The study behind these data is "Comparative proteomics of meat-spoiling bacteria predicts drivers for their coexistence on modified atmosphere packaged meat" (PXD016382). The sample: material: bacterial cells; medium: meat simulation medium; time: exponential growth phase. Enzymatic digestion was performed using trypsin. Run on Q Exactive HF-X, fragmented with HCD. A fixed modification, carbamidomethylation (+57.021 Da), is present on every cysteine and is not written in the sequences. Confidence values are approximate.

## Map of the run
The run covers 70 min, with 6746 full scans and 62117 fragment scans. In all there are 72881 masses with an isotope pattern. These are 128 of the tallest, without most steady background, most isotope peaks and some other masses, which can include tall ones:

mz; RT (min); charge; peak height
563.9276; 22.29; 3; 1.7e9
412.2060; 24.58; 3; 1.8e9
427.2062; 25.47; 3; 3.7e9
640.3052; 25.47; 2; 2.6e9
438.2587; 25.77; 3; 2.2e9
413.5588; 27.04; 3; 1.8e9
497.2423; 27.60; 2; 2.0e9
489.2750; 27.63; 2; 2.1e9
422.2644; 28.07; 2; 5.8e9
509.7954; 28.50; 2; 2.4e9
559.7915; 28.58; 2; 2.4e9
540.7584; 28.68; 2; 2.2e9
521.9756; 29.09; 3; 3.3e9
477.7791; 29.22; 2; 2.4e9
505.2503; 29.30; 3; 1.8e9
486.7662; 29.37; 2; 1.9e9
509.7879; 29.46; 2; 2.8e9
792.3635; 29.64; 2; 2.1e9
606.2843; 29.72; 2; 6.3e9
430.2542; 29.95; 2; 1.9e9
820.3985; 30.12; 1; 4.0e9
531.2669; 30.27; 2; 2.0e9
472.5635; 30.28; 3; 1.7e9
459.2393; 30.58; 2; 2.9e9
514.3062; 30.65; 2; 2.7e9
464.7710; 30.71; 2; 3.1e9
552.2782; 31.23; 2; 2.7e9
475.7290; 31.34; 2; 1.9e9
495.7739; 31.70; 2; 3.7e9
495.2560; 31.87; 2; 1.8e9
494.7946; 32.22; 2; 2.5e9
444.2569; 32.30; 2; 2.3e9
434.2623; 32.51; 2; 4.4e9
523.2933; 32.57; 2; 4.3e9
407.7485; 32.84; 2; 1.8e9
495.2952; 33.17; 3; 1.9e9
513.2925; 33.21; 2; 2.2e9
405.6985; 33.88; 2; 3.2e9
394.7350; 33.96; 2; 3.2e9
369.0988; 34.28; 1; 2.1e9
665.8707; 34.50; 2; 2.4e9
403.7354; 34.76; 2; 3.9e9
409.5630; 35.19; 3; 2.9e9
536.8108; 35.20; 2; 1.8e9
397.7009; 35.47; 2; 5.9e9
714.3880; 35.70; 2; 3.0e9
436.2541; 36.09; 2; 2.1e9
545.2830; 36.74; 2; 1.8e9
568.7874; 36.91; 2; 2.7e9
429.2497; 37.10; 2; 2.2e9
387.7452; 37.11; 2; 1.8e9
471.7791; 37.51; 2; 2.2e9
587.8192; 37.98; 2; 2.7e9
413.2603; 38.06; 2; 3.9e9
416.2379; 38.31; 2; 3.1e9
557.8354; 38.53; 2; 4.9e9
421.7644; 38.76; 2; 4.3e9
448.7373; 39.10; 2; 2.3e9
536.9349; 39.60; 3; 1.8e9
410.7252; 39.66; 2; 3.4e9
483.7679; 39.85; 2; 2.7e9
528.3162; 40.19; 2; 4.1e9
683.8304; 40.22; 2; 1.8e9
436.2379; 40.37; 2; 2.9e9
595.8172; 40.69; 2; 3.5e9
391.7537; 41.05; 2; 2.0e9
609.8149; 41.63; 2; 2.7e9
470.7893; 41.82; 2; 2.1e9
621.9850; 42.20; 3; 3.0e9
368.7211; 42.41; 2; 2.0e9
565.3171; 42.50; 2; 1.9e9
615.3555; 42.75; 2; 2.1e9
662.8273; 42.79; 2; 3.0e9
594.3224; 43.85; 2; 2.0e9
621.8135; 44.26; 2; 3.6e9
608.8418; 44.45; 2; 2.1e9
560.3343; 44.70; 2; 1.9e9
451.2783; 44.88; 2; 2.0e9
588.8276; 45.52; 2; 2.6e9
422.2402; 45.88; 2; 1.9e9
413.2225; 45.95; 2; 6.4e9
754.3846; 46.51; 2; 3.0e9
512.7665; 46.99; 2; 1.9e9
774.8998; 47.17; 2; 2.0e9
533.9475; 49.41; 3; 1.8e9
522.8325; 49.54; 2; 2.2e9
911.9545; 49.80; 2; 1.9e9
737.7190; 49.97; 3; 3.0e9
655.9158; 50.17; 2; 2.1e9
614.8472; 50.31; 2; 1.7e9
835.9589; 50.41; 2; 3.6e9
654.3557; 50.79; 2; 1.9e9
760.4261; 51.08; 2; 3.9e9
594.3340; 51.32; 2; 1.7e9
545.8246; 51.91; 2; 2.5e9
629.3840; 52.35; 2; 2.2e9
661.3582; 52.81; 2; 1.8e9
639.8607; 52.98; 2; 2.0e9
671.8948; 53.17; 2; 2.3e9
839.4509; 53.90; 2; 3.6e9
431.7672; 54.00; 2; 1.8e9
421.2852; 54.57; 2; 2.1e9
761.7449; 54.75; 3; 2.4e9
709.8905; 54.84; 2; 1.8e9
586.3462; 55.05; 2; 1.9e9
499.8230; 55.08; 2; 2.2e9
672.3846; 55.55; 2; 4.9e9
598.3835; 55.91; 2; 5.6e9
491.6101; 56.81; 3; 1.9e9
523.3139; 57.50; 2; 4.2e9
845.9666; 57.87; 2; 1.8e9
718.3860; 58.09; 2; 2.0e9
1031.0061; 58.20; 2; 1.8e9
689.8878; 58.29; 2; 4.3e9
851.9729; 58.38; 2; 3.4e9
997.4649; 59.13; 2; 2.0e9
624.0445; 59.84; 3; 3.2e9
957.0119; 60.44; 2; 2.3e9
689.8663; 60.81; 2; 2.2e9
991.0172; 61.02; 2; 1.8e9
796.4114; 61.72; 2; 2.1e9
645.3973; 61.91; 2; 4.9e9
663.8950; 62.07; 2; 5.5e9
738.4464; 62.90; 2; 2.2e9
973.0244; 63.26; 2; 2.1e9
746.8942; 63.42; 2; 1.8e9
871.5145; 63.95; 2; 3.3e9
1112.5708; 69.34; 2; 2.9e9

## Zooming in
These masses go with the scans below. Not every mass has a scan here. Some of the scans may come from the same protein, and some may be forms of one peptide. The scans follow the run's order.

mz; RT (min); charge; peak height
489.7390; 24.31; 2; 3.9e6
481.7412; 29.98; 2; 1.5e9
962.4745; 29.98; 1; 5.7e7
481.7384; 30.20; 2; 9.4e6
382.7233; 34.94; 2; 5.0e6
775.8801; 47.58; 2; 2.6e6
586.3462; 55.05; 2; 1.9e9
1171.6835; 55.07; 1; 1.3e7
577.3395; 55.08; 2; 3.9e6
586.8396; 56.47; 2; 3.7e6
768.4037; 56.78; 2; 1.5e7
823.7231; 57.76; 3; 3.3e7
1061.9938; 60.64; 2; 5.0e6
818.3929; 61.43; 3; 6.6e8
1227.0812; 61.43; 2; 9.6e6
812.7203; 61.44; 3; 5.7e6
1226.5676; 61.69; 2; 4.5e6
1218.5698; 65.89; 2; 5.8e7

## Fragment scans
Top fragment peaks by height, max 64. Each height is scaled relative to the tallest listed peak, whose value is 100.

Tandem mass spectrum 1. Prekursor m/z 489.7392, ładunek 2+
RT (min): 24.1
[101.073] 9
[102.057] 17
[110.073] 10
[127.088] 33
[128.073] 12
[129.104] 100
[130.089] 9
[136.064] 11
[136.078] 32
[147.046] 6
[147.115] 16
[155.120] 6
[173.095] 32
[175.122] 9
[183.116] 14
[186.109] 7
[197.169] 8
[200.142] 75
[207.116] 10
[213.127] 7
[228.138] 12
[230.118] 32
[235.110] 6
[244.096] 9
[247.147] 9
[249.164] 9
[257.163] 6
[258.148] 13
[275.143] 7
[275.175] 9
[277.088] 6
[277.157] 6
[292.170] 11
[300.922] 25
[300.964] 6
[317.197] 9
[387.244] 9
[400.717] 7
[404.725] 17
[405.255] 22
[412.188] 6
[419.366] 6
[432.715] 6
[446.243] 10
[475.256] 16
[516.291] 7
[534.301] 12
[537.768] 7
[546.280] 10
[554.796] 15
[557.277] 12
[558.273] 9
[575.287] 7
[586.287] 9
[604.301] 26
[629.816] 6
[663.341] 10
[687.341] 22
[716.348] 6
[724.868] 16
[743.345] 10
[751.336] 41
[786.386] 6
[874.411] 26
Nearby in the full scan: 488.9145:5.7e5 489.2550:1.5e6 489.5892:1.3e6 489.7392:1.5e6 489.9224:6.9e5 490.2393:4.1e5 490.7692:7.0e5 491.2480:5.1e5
Putative IDs:
1. NLM(+15.99)EAEQK - 99%
Protein: UPF0342 protein MX635_07290 (MX635_07290, A0AAW8R8U0)
Fragment ions:
Imm-Q	101.073
Imm-E	102.057
y1-H2O	129.104
y1-NH3	130.089
y1	147.115
a2	200.142
b2	228.138
y2-H2O	257.163
y2-NH3	258.148
y2	275.175
y7-CH4SO²⁺	400.717
y7²⁺	432.715
y4	475.256
y5-H2O	586.287
y5	604.301
y6-CH4SO	687.341
y6	751.336

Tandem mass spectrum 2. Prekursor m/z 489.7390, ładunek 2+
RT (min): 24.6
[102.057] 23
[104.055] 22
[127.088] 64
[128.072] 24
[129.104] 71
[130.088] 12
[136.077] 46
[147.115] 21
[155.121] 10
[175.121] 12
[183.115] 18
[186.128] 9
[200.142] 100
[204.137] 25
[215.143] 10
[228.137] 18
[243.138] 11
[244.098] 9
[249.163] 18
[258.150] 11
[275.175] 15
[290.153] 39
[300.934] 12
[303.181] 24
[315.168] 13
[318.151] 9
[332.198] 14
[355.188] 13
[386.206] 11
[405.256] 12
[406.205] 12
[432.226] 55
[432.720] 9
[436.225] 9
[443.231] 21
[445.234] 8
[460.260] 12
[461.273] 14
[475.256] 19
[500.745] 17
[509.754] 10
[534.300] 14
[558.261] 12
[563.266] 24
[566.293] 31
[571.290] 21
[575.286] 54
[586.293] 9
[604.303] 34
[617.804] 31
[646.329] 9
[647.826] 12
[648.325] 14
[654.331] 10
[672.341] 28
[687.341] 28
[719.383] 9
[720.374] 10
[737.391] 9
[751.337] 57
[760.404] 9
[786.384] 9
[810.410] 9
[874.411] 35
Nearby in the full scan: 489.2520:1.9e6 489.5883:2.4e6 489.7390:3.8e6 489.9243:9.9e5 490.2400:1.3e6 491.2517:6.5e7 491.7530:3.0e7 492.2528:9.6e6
The same precursor as scan 1 and at about the same time. Shared peaks include scan 1's b2, y1, y2, y4, y5, y6 and y7²⁺.
Putative IDs:
1. NLM(+15.99)EAEQK - 99%
Protein: UPF0342 protein MX635_07290 (MX635_07290, A0AAW8R8U0)
Fragment ions:
Imm-E	102.057
Imm-M	104.055
y1-H2O	129.104
y1-NH3	130.088
y1	147.115
a2	200.142
b2	228.137
y2-NH3	258.150
y2	275.175
y3-H2O	386.206
y7²⁺	432.720
y4	475.256
y5-H2O	586.293
y5	604.303
y6-CH4SO	687.341
y6	751.337

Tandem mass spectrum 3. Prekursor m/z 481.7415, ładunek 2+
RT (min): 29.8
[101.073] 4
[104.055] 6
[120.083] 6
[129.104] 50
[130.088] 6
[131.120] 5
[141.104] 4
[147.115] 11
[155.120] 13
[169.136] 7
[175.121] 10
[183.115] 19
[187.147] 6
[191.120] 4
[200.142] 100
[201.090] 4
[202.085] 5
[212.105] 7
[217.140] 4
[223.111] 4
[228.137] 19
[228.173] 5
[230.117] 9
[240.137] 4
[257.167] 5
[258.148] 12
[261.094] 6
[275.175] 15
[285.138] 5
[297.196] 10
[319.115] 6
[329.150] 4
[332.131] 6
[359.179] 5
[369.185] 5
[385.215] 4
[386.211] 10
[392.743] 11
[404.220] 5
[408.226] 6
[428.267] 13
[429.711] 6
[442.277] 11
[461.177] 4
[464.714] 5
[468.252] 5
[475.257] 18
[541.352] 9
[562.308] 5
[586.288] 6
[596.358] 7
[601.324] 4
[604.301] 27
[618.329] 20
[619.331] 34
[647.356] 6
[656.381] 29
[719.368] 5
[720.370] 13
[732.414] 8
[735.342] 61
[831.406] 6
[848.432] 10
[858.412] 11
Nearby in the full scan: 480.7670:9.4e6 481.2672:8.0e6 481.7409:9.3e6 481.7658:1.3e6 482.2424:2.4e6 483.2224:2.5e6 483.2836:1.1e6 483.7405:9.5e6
Relative to scan 2, this peptide measures about 16.00 Da lighter. The peaks in common include that scan's b2, y1, y2, y4 and y5. Moved by the same mass: scan 2's y6 to 735.342.
Putative IDs:
1. NLMEAEQK - 99%
Protein: UPF0342 protein MX635_07290 (MX635_07290, A0AAW8R8U0)
Fragment ions:
Imm-Q	101.073
Imm-M	104.055
y1-H2O	129.104
y1-NH3	130.088
y1	147.115
a2	200.142
int(EA)	201.090
b2	228.137
y2-NH3	258.148
int(ME)	261.094
y2	275.175
int(AEQ)	329.150
int(MEA)	332.131
b3	359.179
y3-H2O	386.211
y3	404.220
int(MEAE)	461.177
y4	475.257
y5-H2O	586.288
y5	604.301
y6	735.342
y7-NH3	831.406
y7	848.432

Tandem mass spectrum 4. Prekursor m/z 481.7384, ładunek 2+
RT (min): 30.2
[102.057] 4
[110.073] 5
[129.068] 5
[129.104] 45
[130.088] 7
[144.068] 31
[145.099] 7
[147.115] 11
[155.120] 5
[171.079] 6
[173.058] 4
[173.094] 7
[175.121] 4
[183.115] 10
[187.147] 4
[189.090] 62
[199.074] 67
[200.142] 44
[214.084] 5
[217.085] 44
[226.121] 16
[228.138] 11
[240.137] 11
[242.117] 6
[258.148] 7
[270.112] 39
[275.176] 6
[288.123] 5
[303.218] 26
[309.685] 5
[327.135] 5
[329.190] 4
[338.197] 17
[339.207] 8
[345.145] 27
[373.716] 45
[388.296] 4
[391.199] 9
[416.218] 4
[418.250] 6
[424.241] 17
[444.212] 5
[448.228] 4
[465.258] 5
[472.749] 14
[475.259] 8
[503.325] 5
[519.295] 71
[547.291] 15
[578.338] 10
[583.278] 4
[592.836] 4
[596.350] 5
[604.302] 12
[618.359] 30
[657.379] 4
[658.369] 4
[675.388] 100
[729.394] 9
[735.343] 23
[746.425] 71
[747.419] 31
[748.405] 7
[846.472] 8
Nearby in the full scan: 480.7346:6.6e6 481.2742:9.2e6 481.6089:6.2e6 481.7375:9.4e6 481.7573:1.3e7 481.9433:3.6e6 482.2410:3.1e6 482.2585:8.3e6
Same precursor as scan 3 and at about the same time. The peaks in common include scan 3's b2, y1, y2, y4, y5 and y6.
Putative IDs:
1. NLMEAEQK - 90%
Protein: UPF0342 protein MX635_07290 (MX635_07290, A0AAW8R8U0)
Fragment ions:
Imm-E	102.057
y1-H2O	129.104
y1-NH3	130.088
y1	147.115
a2	200.142
b2	228.138
y2-NH3	258.148
y2	275.176
y4	475.259
y5	604.302
y6	735.343

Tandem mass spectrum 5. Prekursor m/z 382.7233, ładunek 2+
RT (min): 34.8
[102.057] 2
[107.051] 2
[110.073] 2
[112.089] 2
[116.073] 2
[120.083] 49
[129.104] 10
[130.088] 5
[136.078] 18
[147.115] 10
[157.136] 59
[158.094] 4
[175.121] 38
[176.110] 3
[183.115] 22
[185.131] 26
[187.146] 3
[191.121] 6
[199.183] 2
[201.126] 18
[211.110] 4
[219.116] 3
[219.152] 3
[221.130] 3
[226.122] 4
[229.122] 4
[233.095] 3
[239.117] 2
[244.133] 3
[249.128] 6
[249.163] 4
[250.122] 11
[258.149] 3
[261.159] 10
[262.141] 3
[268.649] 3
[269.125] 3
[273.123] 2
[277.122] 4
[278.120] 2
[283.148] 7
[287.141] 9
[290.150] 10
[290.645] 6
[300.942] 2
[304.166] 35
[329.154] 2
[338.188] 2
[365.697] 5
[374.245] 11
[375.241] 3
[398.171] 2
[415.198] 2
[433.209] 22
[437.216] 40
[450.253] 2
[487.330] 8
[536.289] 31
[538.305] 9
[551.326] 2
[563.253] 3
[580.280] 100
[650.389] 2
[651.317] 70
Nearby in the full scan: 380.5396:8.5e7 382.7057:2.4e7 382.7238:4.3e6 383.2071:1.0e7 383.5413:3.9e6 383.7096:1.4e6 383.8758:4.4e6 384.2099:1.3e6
Putative IDs: no peptide assigned

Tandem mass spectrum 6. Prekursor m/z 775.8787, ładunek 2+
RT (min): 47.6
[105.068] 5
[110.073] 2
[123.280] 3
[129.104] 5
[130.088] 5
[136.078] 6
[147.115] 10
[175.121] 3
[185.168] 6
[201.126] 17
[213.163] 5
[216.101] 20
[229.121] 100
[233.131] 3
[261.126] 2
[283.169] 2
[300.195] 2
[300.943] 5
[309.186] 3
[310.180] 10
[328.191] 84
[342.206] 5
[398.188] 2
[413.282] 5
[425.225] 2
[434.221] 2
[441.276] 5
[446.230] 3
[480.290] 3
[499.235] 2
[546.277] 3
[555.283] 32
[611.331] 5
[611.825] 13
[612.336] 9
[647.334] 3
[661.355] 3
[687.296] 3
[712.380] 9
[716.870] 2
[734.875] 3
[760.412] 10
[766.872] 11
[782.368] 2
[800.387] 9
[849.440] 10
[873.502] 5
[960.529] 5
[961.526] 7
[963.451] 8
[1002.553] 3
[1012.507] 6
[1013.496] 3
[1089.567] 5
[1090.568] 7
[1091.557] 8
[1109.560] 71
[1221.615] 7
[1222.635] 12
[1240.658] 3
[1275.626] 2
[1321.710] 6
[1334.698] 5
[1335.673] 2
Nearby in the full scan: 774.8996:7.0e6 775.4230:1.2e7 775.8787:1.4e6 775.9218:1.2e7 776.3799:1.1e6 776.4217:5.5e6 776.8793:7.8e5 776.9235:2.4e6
Putative IDs:
1. QM(+15.99)SGEEILEEEIK - 90%
Protein: UPF0342 protein MX635_07290 (MX635_07290, A0AAW8R8U0)
Fragment ions:
y1-H2O	129.104
y1-NH3	130.088
y1	147.115
y5	647.334
y6	760.412
prec-H2O²⁺	766.872
y7	873.502
y8	1002.553
y11	1275.626
Probable co-eluting peptide: VEVLPYHTMGLYK/2 at m/z 775.42, with b2 229.121, y2 310.180, b3 328.191, b4 441.276, y4 480.290, y5 611.331, y6 712.380, y7 849.440, y8 1012.507, y9 1109.560, b11 1240.658, y11 1321.710

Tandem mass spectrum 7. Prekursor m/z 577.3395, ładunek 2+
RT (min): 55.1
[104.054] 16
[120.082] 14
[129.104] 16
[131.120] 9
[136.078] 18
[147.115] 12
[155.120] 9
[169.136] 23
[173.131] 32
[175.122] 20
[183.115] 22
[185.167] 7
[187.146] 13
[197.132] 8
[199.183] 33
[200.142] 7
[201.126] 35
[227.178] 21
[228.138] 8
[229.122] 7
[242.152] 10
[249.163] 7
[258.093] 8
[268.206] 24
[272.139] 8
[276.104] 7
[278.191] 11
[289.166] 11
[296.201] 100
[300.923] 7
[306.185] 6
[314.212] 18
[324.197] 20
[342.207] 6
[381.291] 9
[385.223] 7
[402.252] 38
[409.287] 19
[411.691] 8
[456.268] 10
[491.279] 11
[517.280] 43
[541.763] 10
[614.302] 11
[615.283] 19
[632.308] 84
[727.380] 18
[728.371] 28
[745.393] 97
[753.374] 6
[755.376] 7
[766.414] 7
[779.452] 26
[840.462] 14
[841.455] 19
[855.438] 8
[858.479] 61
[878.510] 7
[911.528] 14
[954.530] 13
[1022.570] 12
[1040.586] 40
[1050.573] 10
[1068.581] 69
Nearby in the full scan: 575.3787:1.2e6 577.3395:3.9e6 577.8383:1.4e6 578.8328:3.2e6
Putative IDs:
1. LS(-18.01)LLIDDINR - 60%
Protein: UPF0342 protein MX635_07290 (MX635_07290, A0AAW8R8U0), if the peptide is right
Fragment ions:
a2	155.120
y1	175.122
b2	183.115
int(LL-CO)	199.183
int(IN-CO)	200.142
int(ID-CO)	201.126
int(LL)	227.178
int(IN)	228.138
int(ID)	229.122
a3	268.206
y2-NH3	272.139
b3-H2O	278.191
y2	289.166
b3	296.201
int(LID)	342.207
a4	381.291
y3-NH3	385.223
y3	402.252
b4	409.287
y4	517.280
y5-H2O	614.302
y5-NH3	615.283
y5	632.308
y6-H2O	727.380
y6-NH3	728.371
y6	745.393
y7-H2O	840.462
y7-NH3	841.455
y7	858.479
y8-NH3	954.530
y9-H2O	1022.570
y9	1040.586

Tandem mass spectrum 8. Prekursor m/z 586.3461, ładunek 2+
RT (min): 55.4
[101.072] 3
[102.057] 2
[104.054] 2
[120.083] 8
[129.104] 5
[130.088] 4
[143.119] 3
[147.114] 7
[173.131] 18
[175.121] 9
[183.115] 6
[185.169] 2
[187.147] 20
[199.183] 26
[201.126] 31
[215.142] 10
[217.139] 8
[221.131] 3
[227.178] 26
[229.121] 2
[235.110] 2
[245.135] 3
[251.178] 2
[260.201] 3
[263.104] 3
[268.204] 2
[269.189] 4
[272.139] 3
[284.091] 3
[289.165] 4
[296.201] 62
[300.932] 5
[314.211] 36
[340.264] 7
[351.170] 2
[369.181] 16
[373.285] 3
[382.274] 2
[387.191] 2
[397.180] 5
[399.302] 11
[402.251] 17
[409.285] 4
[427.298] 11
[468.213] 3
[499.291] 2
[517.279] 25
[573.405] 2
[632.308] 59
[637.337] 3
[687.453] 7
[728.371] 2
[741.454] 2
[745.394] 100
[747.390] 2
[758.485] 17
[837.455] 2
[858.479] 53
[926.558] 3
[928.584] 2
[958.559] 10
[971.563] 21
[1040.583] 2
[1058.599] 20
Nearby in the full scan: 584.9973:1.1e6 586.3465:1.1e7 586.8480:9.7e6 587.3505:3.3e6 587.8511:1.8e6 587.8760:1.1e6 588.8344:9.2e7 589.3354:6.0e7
Putative IDs:
1. LSLLIDDINR - 99%
Protein: UPF0342 protein MX635_07290 (MX635_07290, A0AAW8R8U0)
Fragment ions:
a2	173.131
y1	175.121
b2-H2O	183.115
int(LL-CO)	199.183
b2	201.126
int(LL)	227.178
int(ID)	229.121
y2-NH3	272.139
y2	289.165
b3-H2O	296.201
b3	314.211
int(LLI)	340.264
a4	399.302
y3	402.251
b4-H2O	409.285
b4	427.298
y4	517.279
y5	632.308
y6-NH3	728.371
y6	745.394
y7	858.479
y8	971.563
y9-H2O	1040.583
y9	1058.599

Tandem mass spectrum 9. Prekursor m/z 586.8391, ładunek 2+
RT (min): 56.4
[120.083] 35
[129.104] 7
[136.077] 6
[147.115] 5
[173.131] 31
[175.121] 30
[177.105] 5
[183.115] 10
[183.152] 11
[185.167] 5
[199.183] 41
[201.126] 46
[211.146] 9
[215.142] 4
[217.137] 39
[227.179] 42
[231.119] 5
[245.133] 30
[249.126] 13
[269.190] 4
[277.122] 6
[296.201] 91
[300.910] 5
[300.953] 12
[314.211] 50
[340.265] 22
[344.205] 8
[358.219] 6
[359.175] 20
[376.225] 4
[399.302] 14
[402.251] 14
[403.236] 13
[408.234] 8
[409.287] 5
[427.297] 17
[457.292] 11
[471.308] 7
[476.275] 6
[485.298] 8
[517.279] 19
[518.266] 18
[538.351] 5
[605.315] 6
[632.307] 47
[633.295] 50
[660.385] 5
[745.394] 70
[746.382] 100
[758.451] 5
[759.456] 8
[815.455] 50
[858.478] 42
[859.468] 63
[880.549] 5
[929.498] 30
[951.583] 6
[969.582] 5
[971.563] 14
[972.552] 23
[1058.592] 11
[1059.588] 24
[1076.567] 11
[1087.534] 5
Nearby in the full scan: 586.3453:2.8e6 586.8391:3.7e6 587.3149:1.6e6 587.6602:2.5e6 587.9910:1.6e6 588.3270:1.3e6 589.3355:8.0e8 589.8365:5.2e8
Against scan 8, the neutral mass is about 0.99 Da heavier. Recurring here: scan 8's b2, b3, b4 and y1. Shifted by that mass: that scan's y3 to 403.236, y4 to 518.266, y5 to 633.295, y6 to 746.382, y7 to 859.468.
Putative IDs:
1. LSLLIDDIN(+0.98)R - 95%
Protein: UPF0342 protein MX635_07290 (MX635_07290, A0AAW8R8U0)
Fragment ions:
a2	173.131
y1	175.121
b2-H2O	183.115
int(LL-CO)	199.183
b2	201.126
int(LL)	227.179
b3-H2O	296.201
b3	314.211
int(LLI)	340.265
a4	399.302
y3	403.236
b4-H2O	409.287
b4	427.297
y4	518.266
y5	633.295
y6	746.382
y7	859.468
y8	972.552
y9	1059.588

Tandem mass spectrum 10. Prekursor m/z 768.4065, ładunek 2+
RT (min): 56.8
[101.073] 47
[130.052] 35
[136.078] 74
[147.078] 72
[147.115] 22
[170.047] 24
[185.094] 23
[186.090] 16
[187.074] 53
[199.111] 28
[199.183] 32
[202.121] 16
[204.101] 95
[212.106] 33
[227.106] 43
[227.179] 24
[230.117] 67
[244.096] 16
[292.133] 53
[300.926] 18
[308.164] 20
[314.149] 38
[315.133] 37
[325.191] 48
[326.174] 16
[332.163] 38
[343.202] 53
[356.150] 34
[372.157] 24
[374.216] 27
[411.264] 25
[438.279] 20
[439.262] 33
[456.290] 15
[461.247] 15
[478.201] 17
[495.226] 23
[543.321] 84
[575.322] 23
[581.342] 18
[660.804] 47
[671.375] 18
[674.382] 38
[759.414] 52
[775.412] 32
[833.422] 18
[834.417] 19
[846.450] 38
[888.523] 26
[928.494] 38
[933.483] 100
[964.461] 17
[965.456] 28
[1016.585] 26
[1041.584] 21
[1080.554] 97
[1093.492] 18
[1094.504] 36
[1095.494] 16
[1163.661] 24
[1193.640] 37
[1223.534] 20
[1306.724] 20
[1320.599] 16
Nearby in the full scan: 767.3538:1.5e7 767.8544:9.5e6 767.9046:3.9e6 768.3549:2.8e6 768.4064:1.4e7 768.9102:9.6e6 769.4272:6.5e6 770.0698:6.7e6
Putative IDs:
1. IIM(+15.99)SPIQELYQGQ - 99%
Protein: UPF0342 protein MX635_07290 (MX635_07290, A0AAW8R8U0)
Fragment ions:
Imm-Q	101.073
y1-NH3	130.052
Imm-Y	136.078
y1	147.078
y2-H2O	186.090
y2-NH3	187.074
a2	199.183
y2	204.101
b2	227.179
y3-H2O	314.149
y3-NH3	315.133
y3	332.163
b3	374.216
b4	461.247
y4-NH3	478.201
y4	495.226
int(PIQEL)	581.342
b8	928.494
b9	1041.584
Probable co-eluting peptide: QTLLFSATMPDAIK/2 at m/z 768.42, with y1 147.115, b2 230.117, b3 343.202, b4 456.290, y5 543.321, y7 775.412, y8 846.450, y9 933.483, y10 1080.554, y11 1193.640, y12 1306.724

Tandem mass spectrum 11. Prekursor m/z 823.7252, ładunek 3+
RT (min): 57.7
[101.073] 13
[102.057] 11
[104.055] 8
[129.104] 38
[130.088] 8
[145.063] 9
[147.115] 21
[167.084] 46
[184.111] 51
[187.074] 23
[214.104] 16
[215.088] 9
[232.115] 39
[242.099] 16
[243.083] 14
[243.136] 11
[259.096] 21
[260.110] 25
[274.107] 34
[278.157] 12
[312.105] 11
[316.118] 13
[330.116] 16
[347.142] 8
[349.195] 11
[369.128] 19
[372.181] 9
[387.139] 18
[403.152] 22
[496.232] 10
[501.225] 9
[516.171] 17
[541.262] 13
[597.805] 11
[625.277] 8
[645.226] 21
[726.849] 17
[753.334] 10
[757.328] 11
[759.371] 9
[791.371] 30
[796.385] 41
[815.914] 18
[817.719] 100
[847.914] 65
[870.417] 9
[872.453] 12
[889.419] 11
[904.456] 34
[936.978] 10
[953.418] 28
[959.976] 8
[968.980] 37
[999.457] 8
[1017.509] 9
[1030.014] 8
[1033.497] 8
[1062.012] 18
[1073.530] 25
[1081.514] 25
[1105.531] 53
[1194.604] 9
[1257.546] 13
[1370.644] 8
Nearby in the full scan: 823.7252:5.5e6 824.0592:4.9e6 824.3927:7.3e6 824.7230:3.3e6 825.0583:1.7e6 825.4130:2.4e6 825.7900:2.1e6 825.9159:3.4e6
Putative IDs:
1. QMSGEEILEEEIKEAQEM(+15.99)AMK - 99%
Protein: UPF0342 protein MX635_07290 (MX635_07290, A0AAW8R8U0)
Fragment ions:
a1	101.073
Imm-E	102.057
Imm-M	104.055
y1-H2O	129.104
y1-NH3	130.088
int(SG)	145.063
y1	147.115
int(GE)	187.074
a2	232.115
b2-H2O	242.099
b2-NH3	243.083
int(EI)	243.136
int(EE)	259.096
b2	260.110
int(SGE)	274.107
y2	278.157
int(GEE)	316.118
b3-NH3	330.116
b3	347.142
y3	349.195
int(EEI)	372.181
b4-NH3	387.139
int(SGEE)	403.152
y4	496.232
int(LEEE)	501.225
y9²⁺	541.262
y10²⁺	597.805
y5	625.277
b6-NH3	645.226
y12²⁺	726.849
y6	753.334
b7-H2O	757.328
y13-CH4SO²⁺	759.371
y13²⁺	791.371
y14-CH4SO²⁺	815.914
prec-H2O³⁺	817.719
y14²⁺	847.914
b8-H2O	870.417
y15-CH4SO²⁺	872.453
y8-CH4SO	889.419
y15²⁺	904.456
y16-CH4SO²⁺	936.978
y8	953.418
y16-H2O²⁺	959.976
y16²⁺	968.980
b9-H2O	999.457
y18-CH4SO²⁺	1030.014
y17²⁺	1033.497
y18²⁺	1062.012
y19-CH4SO²⁺	1073.530
y9	1081.514
y19²⁺	1105.531
y10	1194.604
b11-H2O	1257.546
b12-H2O	1370.644

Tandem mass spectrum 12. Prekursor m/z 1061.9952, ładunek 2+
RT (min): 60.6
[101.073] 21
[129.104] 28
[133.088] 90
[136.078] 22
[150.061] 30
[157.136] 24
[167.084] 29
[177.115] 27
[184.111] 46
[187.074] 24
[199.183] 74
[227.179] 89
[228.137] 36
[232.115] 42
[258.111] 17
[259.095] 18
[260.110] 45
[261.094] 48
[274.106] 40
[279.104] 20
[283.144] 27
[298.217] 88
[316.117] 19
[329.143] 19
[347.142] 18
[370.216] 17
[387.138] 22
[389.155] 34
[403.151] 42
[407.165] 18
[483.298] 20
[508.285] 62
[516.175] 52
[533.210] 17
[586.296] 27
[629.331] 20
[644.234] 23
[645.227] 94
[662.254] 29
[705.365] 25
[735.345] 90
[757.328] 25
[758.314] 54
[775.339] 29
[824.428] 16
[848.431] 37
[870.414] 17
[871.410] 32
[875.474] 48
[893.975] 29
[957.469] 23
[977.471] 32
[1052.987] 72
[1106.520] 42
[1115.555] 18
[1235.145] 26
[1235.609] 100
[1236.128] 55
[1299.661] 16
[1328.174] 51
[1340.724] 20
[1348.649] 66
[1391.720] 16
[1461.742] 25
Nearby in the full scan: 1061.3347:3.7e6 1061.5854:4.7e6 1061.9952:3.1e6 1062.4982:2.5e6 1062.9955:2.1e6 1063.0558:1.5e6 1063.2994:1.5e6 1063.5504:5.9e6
Against scan 11, this peptide measures about 346.18 Da lighter. Shared peaks include scan 11's b2 and b3. Shifted by that mass: that scan's y5 to 279.104 (y2 here), y6 to 407.165 (y3 here), y9 to 735.345 (y6 here), y10 to 848.431 (y7 here).
Putative IDs:
1. QMSGEEILEEEIKEAQEM - 99%
Protein: UPF0342 protein MX635_07290 (MX635_07290, A0AAW8R8U0)
Fragment ions:
a1	101.073
y1	150.061
int(GE)	187.074
int(IL-CO)	199.183
int(IL)	227.179
a2	232.115
int(QE)	258.111
int(EE)	259.095
b2	260.110
y2-H2O	261.094
int(SGE)	274.106
y2	279.104
int(GEE)	316.117
b3	347.142
b4-NH3	387.138
y3-H2O	389.155
int(SGEE)	403.151
y3	407.165
b5	533.210
b6-NH3	645.227
b6	662.254
y6	735.345
b7-H2O	757.328
b7-NH3	758.314
b7	775.339
y7	848.431
b8-H2O	870.414
y8	977.471
prec-H2O²⁺	1052.987
y9	1106.520
y11	1348.649
y12	1461.742

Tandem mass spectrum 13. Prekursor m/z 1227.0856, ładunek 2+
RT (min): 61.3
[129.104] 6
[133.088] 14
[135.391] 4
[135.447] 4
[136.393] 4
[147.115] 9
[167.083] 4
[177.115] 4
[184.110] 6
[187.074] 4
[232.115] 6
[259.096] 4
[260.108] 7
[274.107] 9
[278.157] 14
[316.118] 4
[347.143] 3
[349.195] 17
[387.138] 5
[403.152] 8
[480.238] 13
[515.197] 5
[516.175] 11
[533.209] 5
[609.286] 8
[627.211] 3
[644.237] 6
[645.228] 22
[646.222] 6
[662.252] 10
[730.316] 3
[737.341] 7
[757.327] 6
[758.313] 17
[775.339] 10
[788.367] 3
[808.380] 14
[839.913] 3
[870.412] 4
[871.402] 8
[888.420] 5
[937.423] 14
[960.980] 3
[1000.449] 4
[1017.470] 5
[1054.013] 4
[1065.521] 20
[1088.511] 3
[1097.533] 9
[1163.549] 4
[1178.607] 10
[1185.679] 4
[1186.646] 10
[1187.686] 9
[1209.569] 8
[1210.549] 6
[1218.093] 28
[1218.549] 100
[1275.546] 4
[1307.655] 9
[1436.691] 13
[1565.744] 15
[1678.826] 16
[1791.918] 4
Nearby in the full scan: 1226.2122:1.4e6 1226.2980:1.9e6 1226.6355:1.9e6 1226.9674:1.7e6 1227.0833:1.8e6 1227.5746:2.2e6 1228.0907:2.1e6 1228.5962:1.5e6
Compared with scan 11, the neutral mass is about 16.00 Da lighter. Shared peaks include that scan's b2, b3, y1, y2 and y3. Moved by the same mass: scan 11's y4 to 480.238, y5 to 609.286, y6 to 737.341, y8 to 937.423, y9 to 1065.521.
Putative IDs:
1. QMSGEEILEEEIKEAQEMAMK - 99%
Protein: UPF0342 protein MX635_07290 (MX635_07290, A0AAW8R8U0)
Fragment ions:
y1-H2O	129.104
y1	147.115
int(GE)	187.074
a2	232.115
int(EE)	259.096
b2	260.108
int(SGE)	274.107
y2	278.157
int(GEE)	316.118
b3	347.143
y3	349.195
b4-NH3	387.138
int(SGEE)	403.152
y4	480.238
b5-H2O	515.197
b5	533.209
y5	609.286
b6-H2O	644.237
b6-NH3	645.228
b6	662.252
y6	737.341
b7-H2O	757.327
b7-NH3	758.313
b7	775.339
y7	808.380
y14²⁺	839.913
b8-H2O	870.412
b8-NH3	871.402
b8	888.420
y8	937.423
y16²⁺	960.980
b9-NH3	1000.449
b9	1017.470
y18²⁺	1054.013
y9	1065.521
b19²⁺	1088.511
y19²⁺	1097.533
y10	1178.607
b11	1275.546
y11	1307.655
y12	1436.691
y13	1565.744
y14	1678.826
y15	1791.918

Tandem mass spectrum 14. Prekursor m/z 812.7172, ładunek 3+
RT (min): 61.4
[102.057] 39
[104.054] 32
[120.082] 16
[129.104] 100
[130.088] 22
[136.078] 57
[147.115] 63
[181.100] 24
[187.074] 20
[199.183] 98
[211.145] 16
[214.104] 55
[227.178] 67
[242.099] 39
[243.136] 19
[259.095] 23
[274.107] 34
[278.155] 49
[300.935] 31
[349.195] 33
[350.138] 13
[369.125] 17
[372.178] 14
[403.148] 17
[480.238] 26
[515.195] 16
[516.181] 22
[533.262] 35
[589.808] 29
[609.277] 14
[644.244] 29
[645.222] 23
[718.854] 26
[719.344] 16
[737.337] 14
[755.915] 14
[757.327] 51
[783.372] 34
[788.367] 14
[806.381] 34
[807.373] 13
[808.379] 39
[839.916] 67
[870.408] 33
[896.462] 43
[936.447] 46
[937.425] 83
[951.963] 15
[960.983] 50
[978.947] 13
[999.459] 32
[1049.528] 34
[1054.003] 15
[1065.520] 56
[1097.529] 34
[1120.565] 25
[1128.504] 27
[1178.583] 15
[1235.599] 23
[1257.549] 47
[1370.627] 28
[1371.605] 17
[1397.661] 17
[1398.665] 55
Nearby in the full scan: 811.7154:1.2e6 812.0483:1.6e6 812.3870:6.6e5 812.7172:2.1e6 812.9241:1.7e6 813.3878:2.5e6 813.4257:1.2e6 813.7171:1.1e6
Against scan 13, the neutral mass is about 17.03 Da lighter. Recurring here: that scan's y7, y8, y9, y10, y14²⁺, y16²⁺, y18²⁺ and y19²⁺. Moved by the same mass: scan 13's b5 to 516.181, b6 to 645.222.
Putative IDs:
1. (-17.03)-QMSGEEILEEEIKEAQEMAMK - 99%
Protein: UPF0342 protein MX635_07290 (MX635_07290, A0AAW8R8U0)
Fragment ions:
Imm-E	102.057
Imm-M	104.054
y1-H2O	129.104
y1-NH3	130.088
y1	147.115
int(GE)	187.074
int(IL-CO)	199.183
int(IL)	227.178
int(EI)	243.136
int(EE)	259.095
int(SGE)	274.107
y2	278.155
y3	349.195
b4-H2O	369.125
int(EEI)	372.178
int(SGEE)	403.148
y4	480.238
b5	516.181
y9²⁺	533.262
y10²⁺	589.808
y5	609.277
b6	645.222
y12²⁺	718.854
y6-H2O	719.344
y6	737.337
y13²⁺	783.372
b14-NH3²⁺	806.381
y7	808.379
y14²⁺	839.916
y15²⁺	896.462
y8	937.425
y16-H2O²⁺	951.963
y16²⁺	960.983
b17²⁺	978.947
y18²⁺	1054.003
y9	1065.520
y19²⁺	1097.529
y10	1178.583
b12	1371.605

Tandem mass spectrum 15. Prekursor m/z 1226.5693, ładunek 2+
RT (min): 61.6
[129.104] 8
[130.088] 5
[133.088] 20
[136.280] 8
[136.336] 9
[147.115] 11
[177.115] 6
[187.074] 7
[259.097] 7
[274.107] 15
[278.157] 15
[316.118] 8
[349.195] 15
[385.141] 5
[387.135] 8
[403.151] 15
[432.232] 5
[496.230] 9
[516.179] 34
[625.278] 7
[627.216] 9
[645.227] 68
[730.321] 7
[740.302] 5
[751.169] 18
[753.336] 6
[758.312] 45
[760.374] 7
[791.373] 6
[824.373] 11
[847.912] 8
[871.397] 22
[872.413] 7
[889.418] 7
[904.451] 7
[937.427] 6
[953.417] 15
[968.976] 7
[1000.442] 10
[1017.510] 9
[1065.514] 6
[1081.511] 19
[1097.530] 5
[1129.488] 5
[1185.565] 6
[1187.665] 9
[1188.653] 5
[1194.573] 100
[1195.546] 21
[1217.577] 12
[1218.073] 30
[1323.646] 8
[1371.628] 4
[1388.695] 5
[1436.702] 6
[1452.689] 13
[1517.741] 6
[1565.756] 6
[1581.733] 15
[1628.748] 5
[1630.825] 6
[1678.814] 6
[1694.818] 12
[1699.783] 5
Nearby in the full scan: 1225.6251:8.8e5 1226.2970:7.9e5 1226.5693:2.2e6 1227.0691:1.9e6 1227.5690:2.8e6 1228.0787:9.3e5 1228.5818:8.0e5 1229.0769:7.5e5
Against scan 14, the neutral mass is about 15.99 Da heavier. Shared peaks include that scan's b5, b6, b12, y1, y2 and y3. Moved by the same mass: scan 14's y4 to 496.230, y5 to 625.278, y6 to 753.336, y7 to 824.373, y8 to 953.417.
Putative IDs:
1. (-17.03)-QMSGEEILEEEIKEAQEM(+15.99)AMK - 99%
Protein: UPF0342 protein MX635_07290 (MX635_07290, A0AAW8R8U0)
Fragment ions:
y1-H2O	129.104
y1-NH3	130.088
y1	147.115
int(GE)	187.074
int(EE)	259.097
int(SGE)	274.107
y2	278.157
int(GEE)	316.118
y3	349.195
b4	387.135
int(SGEE)	403.151
y4-CH4SO	432.232
y4	496.230
b5	516.179
y5	625.278
b6-H2O	627.216
b6	645.227
a7	730.321
b7-H2O	740.302
y6	753.336
b7	758.312
y7-CH4SO	760.374
y13²⁺	791.373
y7	824.373
y14²⁺	847.912
b8	871.397
y8-CH4SO	889.418
y15²⁺	904.451
y8	953.417
y16²⁺	968.976
b9	1000.442
y9-CH4SO	1017.510
y9	1081.511
b10	1129.488
prec-CH4SO²⁺	1194.573
y11	1323.646
b12	1371.628
y12-CH4SO	1388.695
y12	1452.689
y13-CH4SO	1517.741
y13	1581.733
b14	1628.748
y14-CH4SO	1630.825
y14	1694.818
b15	1699.783

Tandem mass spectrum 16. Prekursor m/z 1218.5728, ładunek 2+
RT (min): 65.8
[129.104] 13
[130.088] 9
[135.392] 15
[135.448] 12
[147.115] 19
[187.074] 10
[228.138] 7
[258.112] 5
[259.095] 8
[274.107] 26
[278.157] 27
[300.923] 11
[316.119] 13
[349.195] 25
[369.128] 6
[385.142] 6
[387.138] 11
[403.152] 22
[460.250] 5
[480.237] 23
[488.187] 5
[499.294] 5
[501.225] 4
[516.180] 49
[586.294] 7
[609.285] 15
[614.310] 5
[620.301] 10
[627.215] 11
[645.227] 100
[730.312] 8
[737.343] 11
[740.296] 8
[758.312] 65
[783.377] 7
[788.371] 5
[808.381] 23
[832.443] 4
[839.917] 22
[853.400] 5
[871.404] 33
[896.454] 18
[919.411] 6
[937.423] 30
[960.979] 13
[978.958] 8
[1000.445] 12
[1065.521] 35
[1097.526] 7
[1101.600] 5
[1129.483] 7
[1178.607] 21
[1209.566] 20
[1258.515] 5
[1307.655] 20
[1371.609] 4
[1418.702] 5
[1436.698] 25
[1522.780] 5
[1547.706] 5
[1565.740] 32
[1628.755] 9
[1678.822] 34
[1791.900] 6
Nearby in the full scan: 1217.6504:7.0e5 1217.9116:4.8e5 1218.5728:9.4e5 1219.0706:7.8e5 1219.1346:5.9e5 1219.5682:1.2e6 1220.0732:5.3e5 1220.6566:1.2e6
The same neutral mass as scan 14, in a different charge state, but 4 min later. The peaks in common include scan 14's y8, y9, y10, y13²⁺, y14²⁺, y15²⁺, y16²⁺ and y19²⁺.
Putative IDs:
1. (-17.03)-QMSGEEILEEEIKEAQEMAMK - 99%
Protein: UPF0342 protein MX635_07290 (MX635_07290, A0AAW8R8U0)
Fragment ions:
y1-H2O	129.104
y1-NH3	130.088
y1	147.115
int(GE)	187.074
int(QE)	258.112
int(EE)	259.095
int(SGE)	274.107
y2	278.157
int(GEE)	316.119
y3	349.195
b4-H2O	369.128
b4	387.138
int(SGEE)	403.152
y4	480.237
a5	488.187
int(LEEE)	501.225
b5	516.180
y5	609.285
b6-H2O	627.215
b6	645.227
a7	730.312
y6	737.343
b7-H2O	740.296
b7	758.312
y13²⁺	783.377
y7	808.381
y14²⁺	839.917
b8	871.404
y15²⁺	896.454
y8-H2O	919.411
y8	937.423
y16²⁺	960.979
b17²⁺	978.958
b9	1000.445
y9	1065.521
y19²⁺	1097.526
b10	1129.483
y10	1178.607
prec-H2O²⁺	1209.566
y11	1307.655
b12	1371.609
y12-H2O	1418.702
y12	1436.698
y13	1565.740
b14	1628.755
y14	1678.822
y15	1791.900

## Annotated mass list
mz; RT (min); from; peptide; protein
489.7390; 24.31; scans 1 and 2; NLM(+15.99)EAEQK; UPF0342 protein MX635_07290 (A0AAW8R8U0)
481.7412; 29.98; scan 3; NLMEAEQK; UPF0342 protein MX635_07290 (A0AAW8R8U0)
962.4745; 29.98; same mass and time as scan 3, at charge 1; NLMEAEQK; UPF0342 protein MX635_07290 (A0AAW8R8U0)
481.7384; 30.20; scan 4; NLMEAEQK; UPF0342 protein MX635_07290 (A0AAW8R8U0)
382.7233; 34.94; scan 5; unknown; -
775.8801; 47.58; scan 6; QM(+15.99)SGEEILEEEIK; UPF0342 protein MX635_07290 (A0AAW8R8U0)
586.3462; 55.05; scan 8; LSLLIDDINR; UPF0342 protein MX635_07290 (A0AAW8R8U0)
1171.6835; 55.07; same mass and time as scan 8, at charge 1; LSLLIDDINR; UPF0342 protein MX635_07290 (A0AAW8R8U0)
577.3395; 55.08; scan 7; LS(-18.01)LLIDDINR (uncertain); UPF0342 protein MX635_07290 (A0AAW8R8U0), if the peptide is right
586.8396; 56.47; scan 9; LSLLIDDIN(+0.98)R; UPF0342 protein MX635_07290 (A0AAW8R8U0)
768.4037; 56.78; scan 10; IIM(+15.99)SPIQELYQGQ; UPF0342 protein MX635_07290 (A0AAW8R8U0)
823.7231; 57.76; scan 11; QMSGEEILEEEIKEAQEM(+15.99)AMK; UPF0342 protein MX635_07290 (A0AAW8R8U0)
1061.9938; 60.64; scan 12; QMSGEEILEEEIKEAQEM; UPF0342 protein MX635_07290 (A0AAW8R8U0)
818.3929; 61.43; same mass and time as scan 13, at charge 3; QMSGEEILEEEIKEAQEMAMK; UPF0342 protein MX635_07290 (A0AAW8R8U0)
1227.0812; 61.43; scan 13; QMSGEEILEEEIKEAQEMAMK; UPF0342 protein MX635_07290 (A0AAW8R8U0)
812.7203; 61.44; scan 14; (-17.03)-QMSGEEILEEEIKEAQEMAMK; UPF0342 protein MX635_07290 (A0AAW8R8U0)
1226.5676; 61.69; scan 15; (-17.03)-QMSGEEILEEEIKEAQEM(+15.99)AMK; UPF0342 protein MX635_07290 (A0AAW8R8U0)
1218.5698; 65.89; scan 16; (-17.03)-QMSGEEILEEEIKEAQEMAMK; UPF0342 protein MX635_07290 (A0AAW8R8U0)

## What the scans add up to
- Scans 1, 2, 3, 4, 6, 8, 9, 10, 11, 12, 13, 14, 15 and 16: 6 peptides of UPF0342 protein MX635_07290 (MX635_07290, A0AAW8R8U0). These scans cover residues 56-76 and 85-115 of its 115 residues. Scan 7 may belong here too.